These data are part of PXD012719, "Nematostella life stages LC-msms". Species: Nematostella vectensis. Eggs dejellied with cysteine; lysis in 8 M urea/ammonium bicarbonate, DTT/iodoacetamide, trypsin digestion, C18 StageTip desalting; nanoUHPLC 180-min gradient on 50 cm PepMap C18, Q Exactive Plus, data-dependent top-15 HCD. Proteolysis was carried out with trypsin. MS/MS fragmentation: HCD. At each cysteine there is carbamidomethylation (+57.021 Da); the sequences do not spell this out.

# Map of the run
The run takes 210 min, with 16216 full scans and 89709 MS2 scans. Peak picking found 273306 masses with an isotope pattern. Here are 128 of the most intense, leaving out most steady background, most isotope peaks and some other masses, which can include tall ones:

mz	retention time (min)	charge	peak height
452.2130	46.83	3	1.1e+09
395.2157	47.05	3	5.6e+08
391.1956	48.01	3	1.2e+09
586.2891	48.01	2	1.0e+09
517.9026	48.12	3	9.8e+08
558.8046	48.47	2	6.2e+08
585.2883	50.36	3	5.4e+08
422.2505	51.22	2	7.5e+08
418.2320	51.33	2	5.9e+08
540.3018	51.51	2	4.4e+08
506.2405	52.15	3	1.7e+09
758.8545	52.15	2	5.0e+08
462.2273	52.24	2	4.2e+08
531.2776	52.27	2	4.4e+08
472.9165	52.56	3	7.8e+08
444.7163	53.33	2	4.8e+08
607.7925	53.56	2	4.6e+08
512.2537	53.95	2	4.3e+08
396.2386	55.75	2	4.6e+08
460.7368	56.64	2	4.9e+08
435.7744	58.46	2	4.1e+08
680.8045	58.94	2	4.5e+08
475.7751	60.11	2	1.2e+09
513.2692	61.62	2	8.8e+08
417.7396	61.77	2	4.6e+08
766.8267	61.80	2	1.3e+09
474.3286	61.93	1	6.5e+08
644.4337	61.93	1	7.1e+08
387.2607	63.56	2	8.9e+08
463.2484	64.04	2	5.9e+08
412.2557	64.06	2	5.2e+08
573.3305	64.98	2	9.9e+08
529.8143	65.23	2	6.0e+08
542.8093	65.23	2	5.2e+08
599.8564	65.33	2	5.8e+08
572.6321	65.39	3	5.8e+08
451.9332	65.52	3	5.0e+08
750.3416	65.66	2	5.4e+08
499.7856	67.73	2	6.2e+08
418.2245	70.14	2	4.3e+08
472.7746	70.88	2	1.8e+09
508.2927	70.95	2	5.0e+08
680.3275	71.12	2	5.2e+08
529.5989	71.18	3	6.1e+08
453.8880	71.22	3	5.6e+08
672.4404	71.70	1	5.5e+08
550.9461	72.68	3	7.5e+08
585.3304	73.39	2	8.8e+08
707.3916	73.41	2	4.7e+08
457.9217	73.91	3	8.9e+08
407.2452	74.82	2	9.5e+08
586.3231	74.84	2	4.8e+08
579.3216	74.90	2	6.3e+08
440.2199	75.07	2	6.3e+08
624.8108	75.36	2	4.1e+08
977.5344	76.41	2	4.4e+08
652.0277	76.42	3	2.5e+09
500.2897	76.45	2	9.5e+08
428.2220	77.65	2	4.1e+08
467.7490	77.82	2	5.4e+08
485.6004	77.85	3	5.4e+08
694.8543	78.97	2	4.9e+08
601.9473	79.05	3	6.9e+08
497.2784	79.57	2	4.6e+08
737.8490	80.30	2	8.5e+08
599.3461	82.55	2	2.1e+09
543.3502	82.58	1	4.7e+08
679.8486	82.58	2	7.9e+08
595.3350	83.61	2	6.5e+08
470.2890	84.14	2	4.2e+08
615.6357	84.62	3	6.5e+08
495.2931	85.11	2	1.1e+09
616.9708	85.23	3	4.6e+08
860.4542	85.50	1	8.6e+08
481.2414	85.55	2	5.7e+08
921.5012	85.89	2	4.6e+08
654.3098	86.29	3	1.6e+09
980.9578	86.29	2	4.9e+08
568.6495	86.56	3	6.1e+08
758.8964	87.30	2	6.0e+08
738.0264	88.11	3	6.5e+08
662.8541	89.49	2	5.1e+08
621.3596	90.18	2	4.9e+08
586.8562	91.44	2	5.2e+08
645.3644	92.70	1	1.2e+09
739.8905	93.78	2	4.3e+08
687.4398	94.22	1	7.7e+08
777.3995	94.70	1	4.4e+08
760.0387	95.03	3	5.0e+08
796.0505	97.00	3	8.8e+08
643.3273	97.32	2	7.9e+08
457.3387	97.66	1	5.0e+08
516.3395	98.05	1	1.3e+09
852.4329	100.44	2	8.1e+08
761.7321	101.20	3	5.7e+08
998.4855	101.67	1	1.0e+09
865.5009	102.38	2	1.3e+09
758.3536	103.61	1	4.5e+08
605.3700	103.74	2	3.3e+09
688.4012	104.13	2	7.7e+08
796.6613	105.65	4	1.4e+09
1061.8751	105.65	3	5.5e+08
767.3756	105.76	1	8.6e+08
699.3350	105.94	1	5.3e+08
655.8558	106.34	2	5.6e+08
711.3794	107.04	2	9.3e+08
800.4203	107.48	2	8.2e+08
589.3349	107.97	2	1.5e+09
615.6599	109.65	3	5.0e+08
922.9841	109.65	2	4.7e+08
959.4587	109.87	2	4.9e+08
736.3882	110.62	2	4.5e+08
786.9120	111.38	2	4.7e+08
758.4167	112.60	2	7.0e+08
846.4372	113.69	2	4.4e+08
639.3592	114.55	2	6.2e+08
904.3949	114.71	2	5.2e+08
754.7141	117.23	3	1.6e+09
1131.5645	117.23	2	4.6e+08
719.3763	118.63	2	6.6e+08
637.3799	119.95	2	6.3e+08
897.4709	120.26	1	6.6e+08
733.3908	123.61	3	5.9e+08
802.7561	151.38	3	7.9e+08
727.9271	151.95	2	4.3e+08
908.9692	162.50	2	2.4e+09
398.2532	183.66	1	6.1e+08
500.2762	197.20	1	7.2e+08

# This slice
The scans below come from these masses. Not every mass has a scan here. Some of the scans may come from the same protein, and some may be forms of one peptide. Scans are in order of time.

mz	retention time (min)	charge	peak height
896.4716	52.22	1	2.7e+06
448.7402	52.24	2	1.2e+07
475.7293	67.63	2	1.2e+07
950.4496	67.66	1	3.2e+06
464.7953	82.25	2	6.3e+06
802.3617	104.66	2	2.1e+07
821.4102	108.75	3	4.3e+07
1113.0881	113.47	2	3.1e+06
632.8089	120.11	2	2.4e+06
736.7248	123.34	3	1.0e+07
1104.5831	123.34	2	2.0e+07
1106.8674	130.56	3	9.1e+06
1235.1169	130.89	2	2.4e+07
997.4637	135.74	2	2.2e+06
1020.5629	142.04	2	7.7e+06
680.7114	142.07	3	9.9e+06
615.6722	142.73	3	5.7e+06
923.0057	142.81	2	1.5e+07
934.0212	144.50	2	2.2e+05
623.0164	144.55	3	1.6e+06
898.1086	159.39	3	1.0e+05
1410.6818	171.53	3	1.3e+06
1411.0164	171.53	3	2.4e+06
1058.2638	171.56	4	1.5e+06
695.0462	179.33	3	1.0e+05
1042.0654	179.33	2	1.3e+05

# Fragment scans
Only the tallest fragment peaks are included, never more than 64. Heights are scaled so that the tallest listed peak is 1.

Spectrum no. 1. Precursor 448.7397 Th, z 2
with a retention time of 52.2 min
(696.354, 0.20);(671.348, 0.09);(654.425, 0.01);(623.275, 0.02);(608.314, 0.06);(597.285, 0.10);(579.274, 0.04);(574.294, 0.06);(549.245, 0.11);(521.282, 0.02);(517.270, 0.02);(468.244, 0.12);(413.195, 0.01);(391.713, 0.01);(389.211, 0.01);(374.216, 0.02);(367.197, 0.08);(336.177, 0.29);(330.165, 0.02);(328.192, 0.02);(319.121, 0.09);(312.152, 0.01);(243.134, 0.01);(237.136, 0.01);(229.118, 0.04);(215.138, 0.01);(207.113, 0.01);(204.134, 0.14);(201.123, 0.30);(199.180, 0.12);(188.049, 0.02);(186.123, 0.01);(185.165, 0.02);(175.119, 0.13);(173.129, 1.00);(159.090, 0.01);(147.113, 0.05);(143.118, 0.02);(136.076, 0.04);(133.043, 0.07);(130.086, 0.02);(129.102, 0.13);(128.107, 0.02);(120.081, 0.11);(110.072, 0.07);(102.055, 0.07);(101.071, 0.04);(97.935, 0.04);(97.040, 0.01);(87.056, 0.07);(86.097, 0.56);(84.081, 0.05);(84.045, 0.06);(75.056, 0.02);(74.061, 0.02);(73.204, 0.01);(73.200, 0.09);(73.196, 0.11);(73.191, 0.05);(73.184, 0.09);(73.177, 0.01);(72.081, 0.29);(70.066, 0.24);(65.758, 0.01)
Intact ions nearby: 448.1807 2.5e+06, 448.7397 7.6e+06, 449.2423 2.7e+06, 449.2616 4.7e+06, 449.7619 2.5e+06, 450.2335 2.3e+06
Ion assignments:
mz,ion
147.113,y_1
204.134,y_2
367.197,y_3
468.244,y_4
597.285,y_5
696.354,y_6
201.123,b_2
129.102,y_1-H2O
130.086,y_1-NH3
186.123,y_2-H2O
579.274,y_5-H2O
173.129,a_2
229.118,int. VE
312.152,int. VET-H2O
330.165,int. VET
72.081,Imm-V
74.061,Imm-T
84.045,Imm-E-H2O
84.081,Imm-K-NH3
86.097,Imm-L/I
102.055,Imm-E
136.076,Imm-Y
Suggested sequence: SLVETYGK
Confidence in the match: 99%

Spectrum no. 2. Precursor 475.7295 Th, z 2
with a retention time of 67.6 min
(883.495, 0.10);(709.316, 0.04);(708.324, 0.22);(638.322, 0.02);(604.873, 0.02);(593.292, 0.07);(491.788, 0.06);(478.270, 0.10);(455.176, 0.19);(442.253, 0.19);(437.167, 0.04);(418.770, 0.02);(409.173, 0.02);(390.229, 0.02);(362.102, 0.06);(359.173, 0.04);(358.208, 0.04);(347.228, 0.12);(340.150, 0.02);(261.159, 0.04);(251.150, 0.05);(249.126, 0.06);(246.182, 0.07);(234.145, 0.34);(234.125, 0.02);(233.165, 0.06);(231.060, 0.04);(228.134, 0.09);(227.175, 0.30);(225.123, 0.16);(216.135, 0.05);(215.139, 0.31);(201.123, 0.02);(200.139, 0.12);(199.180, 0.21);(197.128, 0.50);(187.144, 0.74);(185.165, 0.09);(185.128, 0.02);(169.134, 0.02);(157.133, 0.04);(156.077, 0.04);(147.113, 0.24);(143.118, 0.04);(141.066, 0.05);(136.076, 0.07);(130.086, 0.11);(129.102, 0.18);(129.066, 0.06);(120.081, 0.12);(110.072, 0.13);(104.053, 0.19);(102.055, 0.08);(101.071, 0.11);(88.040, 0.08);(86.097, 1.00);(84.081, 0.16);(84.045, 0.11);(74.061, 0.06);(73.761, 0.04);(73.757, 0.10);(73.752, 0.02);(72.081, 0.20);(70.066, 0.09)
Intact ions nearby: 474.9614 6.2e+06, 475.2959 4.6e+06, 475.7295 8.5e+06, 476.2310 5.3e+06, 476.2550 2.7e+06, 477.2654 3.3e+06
Ion assignments:
mz,ion
147.113,y_1
234.145,y_2
347.228,y_3
478.270,y_4
593.292,y_5
708.324,y_6
129.102,y_1-H2O
130.086,y_1-NH3
216.135,y_2-H2O
225.123,b_2-H2O
340.150,b_3-H2O
455.176,b_4-H2O
102.055,a_1
215.139,a_2
201.123,int. LS
231.060,int. DD
362.102,int. DDM
84.045,Imm-E-H2O
84.081,Imm-K-NH3
86.097,Imm-L/I
88.040,Imm-D
104.053,Imm-M
Suggested sequence: ELDDMLSK
Confidence in the match: 99%

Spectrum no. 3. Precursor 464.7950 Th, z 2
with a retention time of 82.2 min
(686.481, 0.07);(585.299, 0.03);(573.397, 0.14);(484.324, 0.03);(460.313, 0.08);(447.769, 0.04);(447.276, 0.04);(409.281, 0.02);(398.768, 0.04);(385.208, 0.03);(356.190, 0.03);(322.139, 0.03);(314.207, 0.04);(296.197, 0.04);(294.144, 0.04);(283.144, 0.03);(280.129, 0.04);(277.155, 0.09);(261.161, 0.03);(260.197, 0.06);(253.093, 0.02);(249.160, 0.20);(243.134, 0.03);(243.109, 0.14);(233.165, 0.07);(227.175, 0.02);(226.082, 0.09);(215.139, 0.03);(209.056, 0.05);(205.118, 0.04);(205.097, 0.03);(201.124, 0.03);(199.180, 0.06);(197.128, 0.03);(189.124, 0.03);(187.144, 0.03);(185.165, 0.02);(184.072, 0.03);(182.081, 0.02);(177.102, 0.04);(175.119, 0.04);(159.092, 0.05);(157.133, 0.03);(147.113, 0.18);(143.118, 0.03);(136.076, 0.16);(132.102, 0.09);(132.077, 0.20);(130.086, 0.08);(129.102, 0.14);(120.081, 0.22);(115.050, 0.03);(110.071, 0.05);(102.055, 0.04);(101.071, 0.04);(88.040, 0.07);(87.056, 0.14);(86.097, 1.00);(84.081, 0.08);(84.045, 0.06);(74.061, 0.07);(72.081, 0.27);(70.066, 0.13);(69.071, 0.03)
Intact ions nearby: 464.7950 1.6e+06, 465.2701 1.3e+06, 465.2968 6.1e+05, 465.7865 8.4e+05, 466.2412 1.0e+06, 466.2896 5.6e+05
Ion assignments:
mz,ion
147.113,y_1
260.197,y_2
460.313,y_4
573.397,y_5
686.481,y_6
243.109,b_2
356.190,b_3
129.102,y_1-H2O
130.086,y_1-NH3
398.768,y_7-H2O^2
226.082,b_2-NH3
87.056,a_1
296.197,int. ILS-H2O
314.207,int. ILS
84.045,Imm-Q-NH3
84.081,Imm-K-NH3
86.097,Imm-L/I
101.071,Imm-Q
Suggested sequence: NQILSLIK
Confidence in the match: 98%

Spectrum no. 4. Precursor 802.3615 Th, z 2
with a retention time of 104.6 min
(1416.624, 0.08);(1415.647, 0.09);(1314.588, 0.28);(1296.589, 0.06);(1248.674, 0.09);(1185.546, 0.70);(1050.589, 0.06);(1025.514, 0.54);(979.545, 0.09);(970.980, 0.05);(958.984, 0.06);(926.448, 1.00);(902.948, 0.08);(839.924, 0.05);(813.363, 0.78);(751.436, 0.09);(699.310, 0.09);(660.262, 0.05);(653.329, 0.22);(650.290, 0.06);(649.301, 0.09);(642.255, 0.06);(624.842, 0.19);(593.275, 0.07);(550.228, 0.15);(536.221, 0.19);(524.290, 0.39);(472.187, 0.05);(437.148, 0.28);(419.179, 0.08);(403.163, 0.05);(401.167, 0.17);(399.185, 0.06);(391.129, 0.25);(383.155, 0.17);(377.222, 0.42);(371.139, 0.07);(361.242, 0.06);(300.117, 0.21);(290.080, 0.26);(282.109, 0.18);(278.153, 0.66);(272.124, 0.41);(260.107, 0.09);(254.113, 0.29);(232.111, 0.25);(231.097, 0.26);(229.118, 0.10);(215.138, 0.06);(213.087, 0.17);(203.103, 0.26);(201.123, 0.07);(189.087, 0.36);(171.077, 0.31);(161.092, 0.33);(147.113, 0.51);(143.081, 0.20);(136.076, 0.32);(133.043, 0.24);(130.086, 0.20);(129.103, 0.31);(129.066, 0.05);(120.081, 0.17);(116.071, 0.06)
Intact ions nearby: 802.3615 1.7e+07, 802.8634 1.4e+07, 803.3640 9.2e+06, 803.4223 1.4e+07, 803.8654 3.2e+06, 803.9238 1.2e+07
Ion assignments:
mz,ion
147.113,y_1
278.153,y_2
377.222,y_3
524.290,y_4
653.329,y_5
813.363,y_6
926.448,y_7
1025.514,y_8
1185.546,y_9
593.275,y_9^2
1314.588,y_10
1415.647,y_11
189.087,b_2
419.179,b_4
129.103,y_1-H2O
130.086,y_1-NH3
1296.589,y_10-H2O
699.310,y_11-H2O^2
171.077,b_2-H2O
272.124,b_3-H2O
401.167,b_4-H2O
660.262,b_6-H2O
161.092,a_2
203.103,int. TE-CO
213.087,int. TE-H2O
231.097,int. TE
232.111,int. CV-CO
260.107,int. CV
290.080,int. EC
391.129,int. TEC
403.163,int. LCE
437.148,int. CEF
536.221,int. CEFV
120.081,Imm-F
133.043,Imm-C(cam)
Suggested sequence: TSTECVLCEFVMK
Confidence in the match: 99%

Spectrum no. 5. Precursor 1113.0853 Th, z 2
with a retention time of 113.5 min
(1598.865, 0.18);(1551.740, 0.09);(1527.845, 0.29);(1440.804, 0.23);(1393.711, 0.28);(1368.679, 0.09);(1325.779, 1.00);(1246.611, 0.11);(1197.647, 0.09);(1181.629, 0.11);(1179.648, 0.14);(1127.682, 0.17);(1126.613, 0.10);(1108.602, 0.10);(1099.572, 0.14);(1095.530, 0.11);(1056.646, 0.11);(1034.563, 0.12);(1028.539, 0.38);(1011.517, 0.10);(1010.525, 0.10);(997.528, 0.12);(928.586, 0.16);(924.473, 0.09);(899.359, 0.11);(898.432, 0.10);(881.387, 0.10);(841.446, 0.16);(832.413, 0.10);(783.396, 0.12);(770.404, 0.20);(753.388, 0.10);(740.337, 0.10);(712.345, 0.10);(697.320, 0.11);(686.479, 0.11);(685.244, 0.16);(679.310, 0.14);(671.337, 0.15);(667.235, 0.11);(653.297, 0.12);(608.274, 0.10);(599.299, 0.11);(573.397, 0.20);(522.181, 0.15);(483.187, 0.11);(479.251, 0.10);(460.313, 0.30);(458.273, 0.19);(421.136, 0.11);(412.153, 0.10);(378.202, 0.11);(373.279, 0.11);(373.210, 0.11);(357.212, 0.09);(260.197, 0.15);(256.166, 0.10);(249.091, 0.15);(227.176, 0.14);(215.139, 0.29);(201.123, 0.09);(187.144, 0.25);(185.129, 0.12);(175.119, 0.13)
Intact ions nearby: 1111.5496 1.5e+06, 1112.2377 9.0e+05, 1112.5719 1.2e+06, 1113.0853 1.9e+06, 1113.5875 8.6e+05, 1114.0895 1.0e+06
Ion assignments:
mz,ion
260.197,y_2
373.279,y_3
460.313,y_4
573.397,y_5
686.479,y_6
928.586,y_8
1056.646,y_9
1127.682,y_10
1325.779,y_12
1440.804,y_13
1527.845,y_14
1598.865,y_15
215.139,b_2
378.202,b_3
479.251,b_4
697.320,b_6
608.274,b_5-H2O
679.310,b_6-H2O
187.144,a_2
201.123,int. LS
227.176,int. IL
249.091,int. TM[Oxidation]
412.153,int. YTM[Oxidation]
421.136,int. M[Oxidation]ASD
483.187,int. YTM[Oxidation]A
Suggested sequence: TIYTM[Oxidation]ASDPTAQNQILSLIK via the M+1 peak
Confidence in the match: 99%

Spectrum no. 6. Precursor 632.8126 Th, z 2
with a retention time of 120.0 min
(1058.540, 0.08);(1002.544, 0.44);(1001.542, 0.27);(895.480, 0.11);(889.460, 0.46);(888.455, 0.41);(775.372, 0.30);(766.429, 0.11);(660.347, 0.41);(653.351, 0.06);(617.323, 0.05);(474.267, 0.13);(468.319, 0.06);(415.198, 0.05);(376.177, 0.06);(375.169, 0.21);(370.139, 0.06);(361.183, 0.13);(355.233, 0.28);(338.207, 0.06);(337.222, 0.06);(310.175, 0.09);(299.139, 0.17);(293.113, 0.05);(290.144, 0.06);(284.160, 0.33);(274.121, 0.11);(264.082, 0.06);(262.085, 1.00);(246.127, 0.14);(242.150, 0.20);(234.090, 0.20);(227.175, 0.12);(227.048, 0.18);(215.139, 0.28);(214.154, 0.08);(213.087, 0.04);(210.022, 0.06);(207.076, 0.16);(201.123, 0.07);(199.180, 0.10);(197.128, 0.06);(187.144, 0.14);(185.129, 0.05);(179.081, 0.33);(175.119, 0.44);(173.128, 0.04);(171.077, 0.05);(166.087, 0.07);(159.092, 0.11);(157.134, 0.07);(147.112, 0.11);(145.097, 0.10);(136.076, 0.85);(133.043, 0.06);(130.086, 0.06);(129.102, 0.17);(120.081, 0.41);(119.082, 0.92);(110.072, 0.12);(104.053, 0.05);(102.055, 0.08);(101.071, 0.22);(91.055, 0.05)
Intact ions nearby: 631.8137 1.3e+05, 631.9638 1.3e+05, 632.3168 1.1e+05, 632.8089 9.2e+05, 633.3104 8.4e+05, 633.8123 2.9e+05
Ion assignments: -
Suggested sequence: unknown

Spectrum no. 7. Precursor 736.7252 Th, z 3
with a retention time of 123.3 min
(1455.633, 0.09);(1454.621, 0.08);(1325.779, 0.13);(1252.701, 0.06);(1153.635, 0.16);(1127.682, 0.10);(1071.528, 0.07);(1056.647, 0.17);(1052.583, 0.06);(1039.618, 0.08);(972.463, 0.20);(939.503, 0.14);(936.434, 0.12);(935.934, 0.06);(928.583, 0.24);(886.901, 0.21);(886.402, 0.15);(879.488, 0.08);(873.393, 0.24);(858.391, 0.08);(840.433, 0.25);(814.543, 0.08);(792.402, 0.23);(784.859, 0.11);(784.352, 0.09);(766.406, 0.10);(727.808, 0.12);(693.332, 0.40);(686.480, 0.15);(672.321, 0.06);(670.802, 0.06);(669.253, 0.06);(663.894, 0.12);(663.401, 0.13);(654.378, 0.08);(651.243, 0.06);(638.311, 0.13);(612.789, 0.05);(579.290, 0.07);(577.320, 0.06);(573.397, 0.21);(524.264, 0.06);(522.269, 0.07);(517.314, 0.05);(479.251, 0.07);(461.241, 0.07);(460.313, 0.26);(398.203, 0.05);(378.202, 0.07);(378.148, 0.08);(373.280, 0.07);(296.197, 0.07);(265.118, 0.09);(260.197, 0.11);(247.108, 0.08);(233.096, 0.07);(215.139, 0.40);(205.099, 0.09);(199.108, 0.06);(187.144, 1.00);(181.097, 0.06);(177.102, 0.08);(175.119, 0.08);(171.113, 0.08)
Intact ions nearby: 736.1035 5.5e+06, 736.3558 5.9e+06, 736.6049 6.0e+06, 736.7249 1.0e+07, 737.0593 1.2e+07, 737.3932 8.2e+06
Relative to scan 3, this peptide measures about 1279.58 Da heavier. Recurring here: that scan's y_2, y_4, y_5 and y_6.
Ion assignments:
mz,ion
260.197,y_2
373.280,y_3
187.144,y_3^2
460.313,y_4
573.397,y_5
686.480,y_6
814.543,y_7
928.583,y_8
1056.647,y_9
1127.682,y_10
1325.779,y_12
215.139,b_2
378.202,b_3
479.251,b_4
1039.618,y_9-NH3
461.241,b_4-H2O
171.113,int. PT-CO
181.097,int. PT-H2O
199.108,int. PT
205.099,int. TM-CO
233.096,int. TM
247.108,int. YT-H2O
265.118,int. YT
398.203,int. PTAQ
Suggested sequence: TIYTMASDPTAQNQILSLIK
Confidence in the match: 99%
Probably mixed in: HVGDLGNVVAGDDGKACIDMTDALVTLVGEHSVVGR (5+, m/z 736.17): y_1 175.119, b_5 522.269, b_6 579.290, b_7 693.332, b_8 792.402, y_8 840.433, y_9 939.503, y_10 1052.583, y_11 1153.635, y_12 1252.701

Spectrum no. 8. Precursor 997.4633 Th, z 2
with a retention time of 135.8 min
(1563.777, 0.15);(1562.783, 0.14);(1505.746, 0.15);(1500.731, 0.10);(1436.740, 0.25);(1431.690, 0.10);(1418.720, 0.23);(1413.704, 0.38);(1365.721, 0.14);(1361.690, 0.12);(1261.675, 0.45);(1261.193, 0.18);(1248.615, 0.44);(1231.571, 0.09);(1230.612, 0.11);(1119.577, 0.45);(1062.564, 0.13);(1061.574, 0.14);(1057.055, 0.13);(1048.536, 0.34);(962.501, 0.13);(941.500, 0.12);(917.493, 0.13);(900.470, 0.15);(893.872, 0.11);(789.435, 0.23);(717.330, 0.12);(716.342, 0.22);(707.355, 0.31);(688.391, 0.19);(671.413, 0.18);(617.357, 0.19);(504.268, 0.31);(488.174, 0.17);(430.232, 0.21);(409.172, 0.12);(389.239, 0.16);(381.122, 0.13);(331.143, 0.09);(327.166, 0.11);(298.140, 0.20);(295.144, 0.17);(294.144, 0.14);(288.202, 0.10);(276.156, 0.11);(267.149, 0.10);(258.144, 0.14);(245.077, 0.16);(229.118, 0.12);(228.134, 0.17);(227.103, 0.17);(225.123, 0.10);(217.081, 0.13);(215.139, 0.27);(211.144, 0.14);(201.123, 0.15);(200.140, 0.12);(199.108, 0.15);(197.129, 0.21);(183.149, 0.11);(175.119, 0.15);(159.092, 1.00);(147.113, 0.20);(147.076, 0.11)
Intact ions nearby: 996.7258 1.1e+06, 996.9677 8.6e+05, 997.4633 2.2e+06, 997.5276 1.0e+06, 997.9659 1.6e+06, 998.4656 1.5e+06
Ion assignments:
mz,ion
147.113,y_1
276.156,y_2
389.239,y_3
504.268,y_4
617.357,y_5
688.391,y_6
789.435,y_7
917.493,y_8
1048.536,y_9
1119.577,y_10
1248.615,y_11
1361.690,y_12
1418.720,y_13
1505.746,y_14
1562.783,y_15
245.077,b_2
488.174,b_4
258.144,y_2-H2O
900.470,y_8-NH3
1230.612,y_11-H2O
217.081,a_2
201.123,int. LD-CO
229.118,int. LD
331.143,int. WGS
159.092,Imm-W
1563.777,y_15 13C
Suggested sequence: DEWGSGLEAMQTALDLEK via the M+1 peak
Confidence in the match: 99%

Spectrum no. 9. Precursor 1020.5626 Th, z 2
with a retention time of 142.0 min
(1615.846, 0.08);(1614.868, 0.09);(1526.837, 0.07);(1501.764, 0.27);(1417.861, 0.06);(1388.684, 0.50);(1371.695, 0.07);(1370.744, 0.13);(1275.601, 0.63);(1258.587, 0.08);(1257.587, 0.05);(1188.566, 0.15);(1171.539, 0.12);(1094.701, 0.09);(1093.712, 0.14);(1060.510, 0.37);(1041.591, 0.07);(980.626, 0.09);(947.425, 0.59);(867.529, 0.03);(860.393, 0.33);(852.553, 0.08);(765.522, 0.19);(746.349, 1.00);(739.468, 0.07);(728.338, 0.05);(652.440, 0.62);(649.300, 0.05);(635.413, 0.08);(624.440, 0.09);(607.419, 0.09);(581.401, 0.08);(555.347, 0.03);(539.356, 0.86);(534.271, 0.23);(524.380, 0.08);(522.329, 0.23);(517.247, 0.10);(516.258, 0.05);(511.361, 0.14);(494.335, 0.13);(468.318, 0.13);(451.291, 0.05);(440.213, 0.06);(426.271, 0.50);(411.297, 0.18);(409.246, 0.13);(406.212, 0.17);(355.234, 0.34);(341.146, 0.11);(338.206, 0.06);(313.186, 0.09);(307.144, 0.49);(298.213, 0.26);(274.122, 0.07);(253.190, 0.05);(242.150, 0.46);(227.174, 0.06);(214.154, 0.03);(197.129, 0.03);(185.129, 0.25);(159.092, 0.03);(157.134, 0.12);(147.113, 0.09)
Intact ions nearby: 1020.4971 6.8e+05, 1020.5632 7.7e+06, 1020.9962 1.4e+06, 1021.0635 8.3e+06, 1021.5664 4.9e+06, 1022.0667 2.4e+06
Ion assignments:
mz,ion
147.113,y_1
307.144,y_2
406.212,y_3
534.271,y_4
649.300,y_5
746.349,y_6
860.393,y_7
947.425,y_8
1060.510,y_9
1188.566,y_10
1275.601,y_11
1388.684,y_12
1501.764,y_13
185.129,b_2
298.213,b_3
426.271,b_4
539.356,b_5
652.440,b_6
765.522,b_7
852.553,b_8
516.258,y_4-H2O
517.247,y_4-NH3
728.338,y_6-H2O
1171.539,y_10-NH3
1257.587,y_11-H2O
409.246,b_4-NH3
522.329,b_5-NH3
635.413,b_6-NH3
157.134,a_2
511.361,a_5
214.154,int. IQ-CO
227.174,int. II
242.150,int. IQ
341.146,int. PDQ
355.234,int. IIQ
440.213,int. PDQV
468.318,int. IIQL
1258.587,y_11-H2O 13C
Suggested sequence: AIIQLILSQLSNPDQVCK
Confidence in the match: 99%

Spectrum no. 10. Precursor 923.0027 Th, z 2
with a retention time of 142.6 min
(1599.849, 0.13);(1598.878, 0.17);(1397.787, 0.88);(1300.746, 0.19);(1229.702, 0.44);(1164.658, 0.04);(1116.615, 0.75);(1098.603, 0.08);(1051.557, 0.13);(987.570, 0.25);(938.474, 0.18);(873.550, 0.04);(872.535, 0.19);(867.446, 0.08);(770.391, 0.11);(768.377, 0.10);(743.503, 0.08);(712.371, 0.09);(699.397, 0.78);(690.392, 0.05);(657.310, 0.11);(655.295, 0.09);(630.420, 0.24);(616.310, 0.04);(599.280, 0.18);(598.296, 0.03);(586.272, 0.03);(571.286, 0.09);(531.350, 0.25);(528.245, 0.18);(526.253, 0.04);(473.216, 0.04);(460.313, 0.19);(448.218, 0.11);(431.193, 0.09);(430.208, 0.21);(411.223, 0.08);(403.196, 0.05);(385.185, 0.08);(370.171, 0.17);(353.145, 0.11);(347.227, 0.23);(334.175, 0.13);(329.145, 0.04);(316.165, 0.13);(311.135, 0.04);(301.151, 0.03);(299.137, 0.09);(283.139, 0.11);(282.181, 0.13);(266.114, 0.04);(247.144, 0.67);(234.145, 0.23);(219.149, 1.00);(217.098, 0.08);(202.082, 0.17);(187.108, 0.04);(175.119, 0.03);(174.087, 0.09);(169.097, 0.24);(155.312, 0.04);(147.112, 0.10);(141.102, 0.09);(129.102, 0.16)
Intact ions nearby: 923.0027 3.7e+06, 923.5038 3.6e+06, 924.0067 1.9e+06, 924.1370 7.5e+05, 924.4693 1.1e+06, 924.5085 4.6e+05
Ion assignments:
mz,ion
147.112,y_1
234.145,y_2
347.227,y_3
460.313,y_4
531.350,y_5
630.420,y_6
743.503,y_7
872.535,y_8
987.570,y_9
1116.615,y_10
1229.702,y_11
1300.746,y_12
1397.787,y_13
699.397,y_13^2
1598.878,y_15
247.144,b_2
334.175,b_3
448.218,b_4
616.310,b_6
129.102,y_1-H2O
1098.603,y_10-H2O
690.392,y_13-H2O^2
316.165,b_3-H2O
430.208,b_4-H2O
431.193,b_4-NH3
528.245,b_5-NH3
598.296,b_6-H2O
599.280,b_6-NH3
712.371,b_7-NH3
219.149,a_2
141.102,int. PA-CO
169.097,int. PA
174.087,int. SN-CO
187.108,int. VS
202.082,int. SN
282.181,int. PAI
283.139,int. NPA
299.137,int. SNP
301.151,int. VSN
370.171,int. SNPA
411.223,int. PAIE
526.253,int. PAIED
655.295,int. PAIEDE
Suggested sequence: FVSNPAIEDEIVALLSK
Confidence in the match: 99%

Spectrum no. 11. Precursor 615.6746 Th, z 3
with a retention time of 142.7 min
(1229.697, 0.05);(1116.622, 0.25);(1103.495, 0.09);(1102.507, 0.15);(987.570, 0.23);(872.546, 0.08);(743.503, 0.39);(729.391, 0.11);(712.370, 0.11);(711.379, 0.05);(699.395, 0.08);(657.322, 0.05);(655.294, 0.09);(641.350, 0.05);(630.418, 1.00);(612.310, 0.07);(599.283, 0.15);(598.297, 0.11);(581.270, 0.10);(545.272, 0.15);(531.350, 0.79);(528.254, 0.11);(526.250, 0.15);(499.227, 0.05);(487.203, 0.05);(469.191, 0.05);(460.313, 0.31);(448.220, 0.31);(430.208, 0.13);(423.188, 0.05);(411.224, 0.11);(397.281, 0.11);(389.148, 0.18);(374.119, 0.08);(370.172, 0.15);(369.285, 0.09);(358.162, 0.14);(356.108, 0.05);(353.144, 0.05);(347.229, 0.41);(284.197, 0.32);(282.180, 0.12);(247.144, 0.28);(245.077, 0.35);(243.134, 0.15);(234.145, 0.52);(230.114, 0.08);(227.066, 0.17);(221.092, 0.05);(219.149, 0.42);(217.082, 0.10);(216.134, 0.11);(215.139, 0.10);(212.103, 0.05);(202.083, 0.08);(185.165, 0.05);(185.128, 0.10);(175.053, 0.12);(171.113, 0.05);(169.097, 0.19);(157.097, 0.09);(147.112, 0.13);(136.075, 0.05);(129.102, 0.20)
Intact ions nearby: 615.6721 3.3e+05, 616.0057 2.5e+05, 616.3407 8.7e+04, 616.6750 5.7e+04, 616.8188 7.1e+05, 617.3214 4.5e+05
The same neutral mass as scan 10, at another charge and at about the same time. The peaks in common include scan 10's y_5, y_6, y_7, y_8, y_9, y_10, y_11 and y_13^2.
Ion assignments:
mz,ion
147.112,y_1
234.145,y_2
347.229,y_3
460.313,y_4
531.350,y_5
630.418,y_6
743.503,y_7
872.546,y_8
987.570,y_9
1116.622,y_10
1229.697,y_11
699.395,y_13^2
247.144,b_2
448.220,b_4
545.272,b_5
729.391,b_7
1102.507,b_10
129.102,y_1-H2O
216.134,y_2-H2O
430.208,b_4-H2O
598.297,b_6-H2O
599.283,b_6-NH3
711.379,b_7-H2O
712.370,b_7-NH3
219.149,a_2
169.097,int. PA
171.113,int. VA
185.128,int. AI
202.083,int. SN
212.103,int. NP
215.139,int. IE-CO
217.082,int. ED-CO
227.066,int. ED-H2O
243.134,int. IE
245.077,int. ED
282.180,int. PAI
284.197,int. IVA
356.108,int. EDE-H2O
358.162,int. IED
370.172,int. SNPA
374.119,int. EDE
397.281,int. IVAL
411.224,int. PAIE
487.203,int. IEDE
526.250,int. PAIED
655.294,int. PAIEDE
Suggested sequence: FVSNPAIEDEIVALLSK
Confidence in the match: 99%

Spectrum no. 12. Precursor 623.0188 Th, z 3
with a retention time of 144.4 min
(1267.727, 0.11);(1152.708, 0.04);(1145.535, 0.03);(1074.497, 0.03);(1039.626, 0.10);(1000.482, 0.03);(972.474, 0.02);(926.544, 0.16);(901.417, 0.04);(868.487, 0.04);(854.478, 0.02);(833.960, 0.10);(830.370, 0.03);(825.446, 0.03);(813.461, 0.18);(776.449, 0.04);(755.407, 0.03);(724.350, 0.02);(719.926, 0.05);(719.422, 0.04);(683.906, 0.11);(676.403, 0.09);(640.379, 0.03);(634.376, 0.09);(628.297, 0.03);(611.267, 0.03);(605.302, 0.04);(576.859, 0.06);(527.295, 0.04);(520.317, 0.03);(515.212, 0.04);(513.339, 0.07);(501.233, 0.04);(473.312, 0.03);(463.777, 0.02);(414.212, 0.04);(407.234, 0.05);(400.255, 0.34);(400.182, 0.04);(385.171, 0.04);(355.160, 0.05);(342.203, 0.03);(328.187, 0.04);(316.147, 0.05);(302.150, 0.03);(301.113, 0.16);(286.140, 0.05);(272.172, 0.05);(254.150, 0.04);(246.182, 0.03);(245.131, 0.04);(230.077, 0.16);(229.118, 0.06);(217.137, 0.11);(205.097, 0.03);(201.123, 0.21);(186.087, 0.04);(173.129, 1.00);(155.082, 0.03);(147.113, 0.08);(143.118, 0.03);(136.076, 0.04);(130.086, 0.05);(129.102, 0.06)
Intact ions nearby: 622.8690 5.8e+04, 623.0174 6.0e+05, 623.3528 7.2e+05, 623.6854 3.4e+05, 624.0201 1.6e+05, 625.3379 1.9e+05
Ion assignments:
mz,ion
147.113,y_1
246.182,y_2
400.255,y_4
513.339,y_5
676.403,y_6
813.461,y_7
407.234,y_7^2
926.544,y_8
463.777,y_8^2
1039.626,y_9
520.317,y_9^2
1152.708,y_10
576.859,y_10^2
1267.727,y_11
634.376,y_11^2
683.906,y_12^2
719.422,y_13^2
776.449,y_14^2
833.960,y_15^2
201.123,b_2
316.147,b_3
501.233,b_5
129.102,y_1-H2O
130.086,y_1-NH3
825.446,y_15-NH3^2
173.129,a_2
155.082,int. PG
186.087,int. NA
229.118,int. LD
230.077,int. DN
254.150,int. PGV
286.140,int. AVD
301.113,int. DNA
328.187,int. VDL
342.203,int. DLI
400.182,int. DNAV
414.212,int. LHY
527.295,int. ILHY
136.076,Imm-Y
719.926,y_13^2 13C
Suggested sequence: SLDNAVDLILHYLPGVK
Confidence in the match: 99%

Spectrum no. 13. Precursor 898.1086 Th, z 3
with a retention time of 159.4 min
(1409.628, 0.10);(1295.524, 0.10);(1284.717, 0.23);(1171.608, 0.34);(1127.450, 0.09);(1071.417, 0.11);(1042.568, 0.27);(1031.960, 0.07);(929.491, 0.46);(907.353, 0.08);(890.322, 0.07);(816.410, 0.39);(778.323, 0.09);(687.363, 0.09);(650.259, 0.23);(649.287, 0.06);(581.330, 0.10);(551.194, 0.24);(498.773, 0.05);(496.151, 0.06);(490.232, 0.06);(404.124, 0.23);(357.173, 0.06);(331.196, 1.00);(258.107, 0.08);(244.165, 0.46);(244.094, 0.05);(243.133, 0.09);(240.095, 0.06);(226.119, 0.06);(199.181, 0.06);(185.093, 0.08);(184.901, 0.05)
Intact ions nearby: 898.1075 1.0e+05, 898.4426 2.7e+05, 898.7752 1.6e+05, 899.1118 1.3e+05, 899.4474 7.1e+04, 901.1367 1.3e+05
Ion assignments:
mz,ion
244.165,y_2
331.196,y_3
687.363,y_6
816.410,y_7
929.491,y_8
1042.568,y_9
1171.608,y_10
1284.717,y_11
404.124,b_3
551.194,b_4
650.259,b_5
778.323,b_6
907.353,b_7
1127.450,b_9
1295.524,b_11
890.322,b_7-NH3
185.093,int. SP
226.119,int. GPA
240.095,int. QE-H2O
243.133,int. IE
244.094,int. DQ
258.107,int. QE
357.173,int. VQE
490.232,int. DQFV
Suggested sequence: CDQFVQEYGPALIEILEQEVSPK
Confidence in the match: 99%

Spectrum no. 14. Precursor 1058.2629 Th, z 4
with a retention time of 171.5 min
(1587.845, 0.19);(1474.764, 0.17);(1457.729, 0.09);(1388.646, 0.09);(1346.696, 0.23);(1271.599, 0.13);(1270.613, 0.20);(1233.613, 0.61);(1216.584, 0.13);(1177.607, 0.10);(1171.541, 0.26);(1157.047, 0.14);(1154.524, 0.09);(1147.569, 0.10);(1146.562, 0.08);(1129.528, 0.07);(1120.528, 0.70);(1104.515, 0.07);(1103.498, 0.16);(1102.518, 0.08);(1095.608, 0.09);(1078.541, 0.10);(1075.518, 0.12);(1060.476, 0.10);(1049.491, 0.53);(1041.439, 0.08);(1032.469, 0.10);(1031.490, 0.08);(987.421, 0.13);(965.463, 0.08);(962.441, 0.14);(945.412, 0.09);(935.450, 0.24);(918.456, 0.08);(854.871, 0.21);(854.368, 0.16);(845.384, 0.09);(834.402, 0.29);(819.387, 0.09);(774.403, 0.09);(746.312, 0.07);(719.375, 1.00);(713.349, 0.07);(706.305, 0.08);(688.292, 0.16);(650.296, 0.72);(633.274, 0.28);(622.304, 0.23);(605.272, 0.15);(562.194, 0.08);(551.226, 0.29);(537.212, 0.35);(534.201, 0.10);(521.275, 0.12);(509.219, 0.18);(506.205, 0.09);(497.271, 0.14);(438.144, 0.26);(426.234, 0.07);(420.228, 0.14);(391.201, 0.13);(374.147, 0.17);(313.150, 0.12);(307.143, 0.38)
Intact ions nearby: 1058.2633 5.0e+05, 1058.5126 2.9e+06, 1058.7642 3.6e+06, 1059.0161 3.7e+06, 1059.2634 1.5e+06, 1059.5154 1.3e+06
Ion assignments:
mz,ion
307.143,y_2
420.228,y_3
521.275,y_4
719.375,y_6
834.402,y_7
935.450,y_8
1049.491,y_9
1120.528,y_10
1346.696,y_12
1474.764,y_13
1587.845,y_14
374.147,b_3
537.212,b_4
650.296,b_5
962.441,b_8
1075.518,b_9
1146.562,b_10
1031.490,y_9-H2O
1032.469,y_9-NH3
1102.518,y_10-H2O
1103.498,y_10-NH3
1457.729,y_13-NH3
1147.569,y_21-NH3^2
633.274,b_5-NH3
945.412,b_8-NH3
1129.528,b_10-NH3
509.219,a_4
622.304,a_5
313.150,int. PSQ
426.234,int. LPSQ
438.144,int. CNY
497.271,int. PSQIA
551.226,int. CNYL
Suggested sequence: VCNYLPSQIASECNAIVSEYGSTVLQIIANTDPTTLCK
Confidence in the match: 90%

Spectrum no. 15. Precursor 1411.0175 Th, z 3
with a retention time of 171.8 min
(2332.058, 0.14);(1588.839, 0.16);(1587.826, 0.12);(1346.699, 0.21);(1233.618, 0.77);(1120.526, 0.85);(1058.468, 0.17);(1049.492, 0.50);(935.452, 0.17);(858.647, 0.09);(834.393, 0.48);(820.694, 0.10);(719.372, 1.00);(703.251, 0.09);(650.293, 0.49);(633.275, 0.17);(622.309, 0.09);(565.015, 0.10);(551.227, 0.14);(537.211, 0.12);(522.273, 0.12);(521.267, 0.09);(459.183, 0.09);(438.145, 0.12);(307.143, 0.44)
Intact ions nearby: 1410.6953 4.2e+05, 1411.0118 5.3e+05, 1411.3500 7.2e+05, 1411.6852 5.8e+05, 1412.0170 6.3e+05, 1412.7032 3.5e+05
Ion assignments:
mz,ion
307.143,y_2
521.267,y_4
719.372,y_6
935.452,y_8
1049.492,y_9
1120.526,y_10
1346.699,y_12
1587.826,y_14
537.211,b_4
650.293,b_5
834.393,b_7
633.275,b_5-NH3
438.145,int. CNY
551.227,int. CNYL
522.273,y_4 13C
1588.839,y_14 13C
Suggested sequence: VCNYLPSQIASECNAIVSEYGSTVLQIIANTDPTTLCK via the M+1 peak
Confidence in the match: 65%
Other candidates: VCNYLPSQIASECN[Deamidated]AIVSEYGSTVLQIIANTDPTTLCK 10%; VCNYLPSQIASECNAIVSEYGSTVLQ[Deamidated]IIANTDPTTLCK 10%

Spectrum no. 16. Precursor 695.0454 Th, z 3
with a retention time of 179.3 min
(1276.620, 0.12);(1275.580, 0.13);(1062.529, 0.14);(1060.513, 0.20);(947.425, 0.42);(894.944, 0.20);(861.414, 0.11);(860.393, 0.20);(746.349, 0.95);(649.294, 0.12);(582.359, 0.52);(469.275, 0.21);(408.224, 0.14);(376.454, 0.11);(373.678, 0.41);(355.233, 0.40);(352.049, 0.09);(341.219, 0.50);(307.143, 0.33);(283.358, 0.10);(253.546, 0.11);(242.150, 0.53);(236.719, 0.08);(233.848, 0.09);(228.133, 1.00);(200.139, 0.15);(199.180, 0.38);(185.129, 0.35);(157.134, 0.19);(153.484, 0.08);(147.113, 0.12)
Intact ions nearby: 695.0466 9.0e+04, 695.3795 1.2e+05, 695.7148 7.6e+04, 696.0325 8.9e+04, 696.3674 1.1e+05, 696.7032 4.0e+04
Compared with scan 9, this peptide measures about 43.00 Da heavier. The peaks in common include that scan's y_1, y_2, y_5, y_6, y_7, y_8, y_9 and y_11. Shifted by that mass: that scan's b_2 to 228.133, b_3 to 341.219, b_4 to 469.275, b_5 to 582.359.
Ion assignments:
mz,ion
147.113,y_1
307.143,y_2
649.294,y_5
746.349,y_6
373.678,y_6^2
860.393,y_7
947.425,y_8
1060.513,y_9
1275.580,y_11
228.133,b_2
341.219,b_3
469.275,b_4
582.359,b_5
200.139,a_2
242.150,int. IQ
355.233,int. IIQ
Suggested sequence: [Carbamyl]-AIIQLILSQLSNPDQVCK
Confidence in the match: 85%

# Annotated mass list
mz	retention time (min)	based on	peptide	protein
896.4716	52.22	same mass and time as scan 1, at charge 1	SLVETYGK	Prosaposin (A7SXX5)
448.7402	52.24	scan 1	SLVETYGK	Prosaposin (A7SXX5)
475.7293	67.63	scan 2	ELDDMLSK	Prosaposin (A7SXX5)
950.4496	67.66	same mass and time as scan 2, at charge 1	ELDDMLSK	Prosaposin (A7SXX5)
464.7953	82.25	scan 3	NQILSLIK	Prosaposin (A7SXX5)
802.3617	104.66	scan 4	TSTECVLCEFVMK	Prosaposin (A7SXX5)
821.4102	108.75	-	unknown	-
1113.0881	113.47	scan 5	TIYTM[Oxidation]ASDPTAQNQILSLIK via the M+1 peak	Prosaposin (A7SXX5)
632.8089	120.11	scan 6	unknown	-
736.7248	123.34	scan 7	TIYTMASDPTAQNQILSLIK	Prosaposin (A7SXX5)
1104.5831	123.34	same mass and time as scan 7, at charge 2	TIYTMASDPTAQNQILSLIK	Prosaposin (A7SXX5)
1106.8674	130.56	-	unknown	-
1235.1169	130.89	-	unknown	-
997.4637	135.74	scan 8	DEWGSGLEAMQTALDLEK via the M+1 peak	Ferritin (A7SLM6)
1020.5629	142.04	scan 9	AIIQLILSQLSNPDQVCK	Prosaposin (A7SXX5)
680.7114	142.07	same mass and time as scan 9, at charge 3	AIIQLILSQLSNPDQVCK	Prosaposin (A7SXX5)
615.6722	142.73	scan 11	FVSNPAIEDEIVALLSK	Prosaposin (A7SXX5)
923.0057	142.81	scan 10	FVSNPAIEDEIVALLSK	Prosaposin (A7SXX5)
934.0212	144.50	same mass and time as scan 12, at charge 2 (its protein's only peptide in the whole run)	SLDNAVDLILHYLPGVK	Sphingomyelin phosphodiesterase (A7SYL6) (rests on one peptide)
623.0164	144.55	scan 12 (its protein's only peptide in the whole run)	SLDNAVDLILHYLPGVK	Sphingomyelin phosphodiesterase (A7SYL6) (rests on one peptide)
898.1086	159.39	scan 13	CDQFVQEYGPALIEILEQEVSPK	Prosaposin (A7SXX5)
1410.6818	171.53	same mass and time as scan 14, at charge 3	VCNYLPSQIASECNAIVSEYGSTVLQIIANTDPTTLCK	Prosaposin (A7SXX5)
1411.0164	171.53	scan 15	VCNYLPSQIASECNAIVSEYGSTVLQIIANTDPTTLCK via the M+1 peak (uncertain)	Prosaposin (A7SXX5)
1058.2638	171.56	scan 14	VCNYLPSQIASECNAIVSEYGSTVLQIIANTDPTTLCK	Prosaposin (A7SXX5)
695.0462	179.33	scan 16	[Carbamyl]-AIIQLILSQLSNPDQVCK	Prosaposin (A7SXX5)
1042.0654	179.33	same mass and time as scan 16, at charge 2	[Carbamyl]-AIIQLILSQLSNPDQVCK	Prosaposin (A7SXX5)

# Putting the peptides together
- Scans 1, 2, 3, 4, 5, 7, 9, 10, 11, 13, 14, 15 and 16: 9 peptides of Prosaposin (NEMVEDRAFT_v1g248018, A7SXX5). These scans cover residues 34-53, 68-93, 143-159, 238-258, 284-306 and 368-405 of its 468 residues.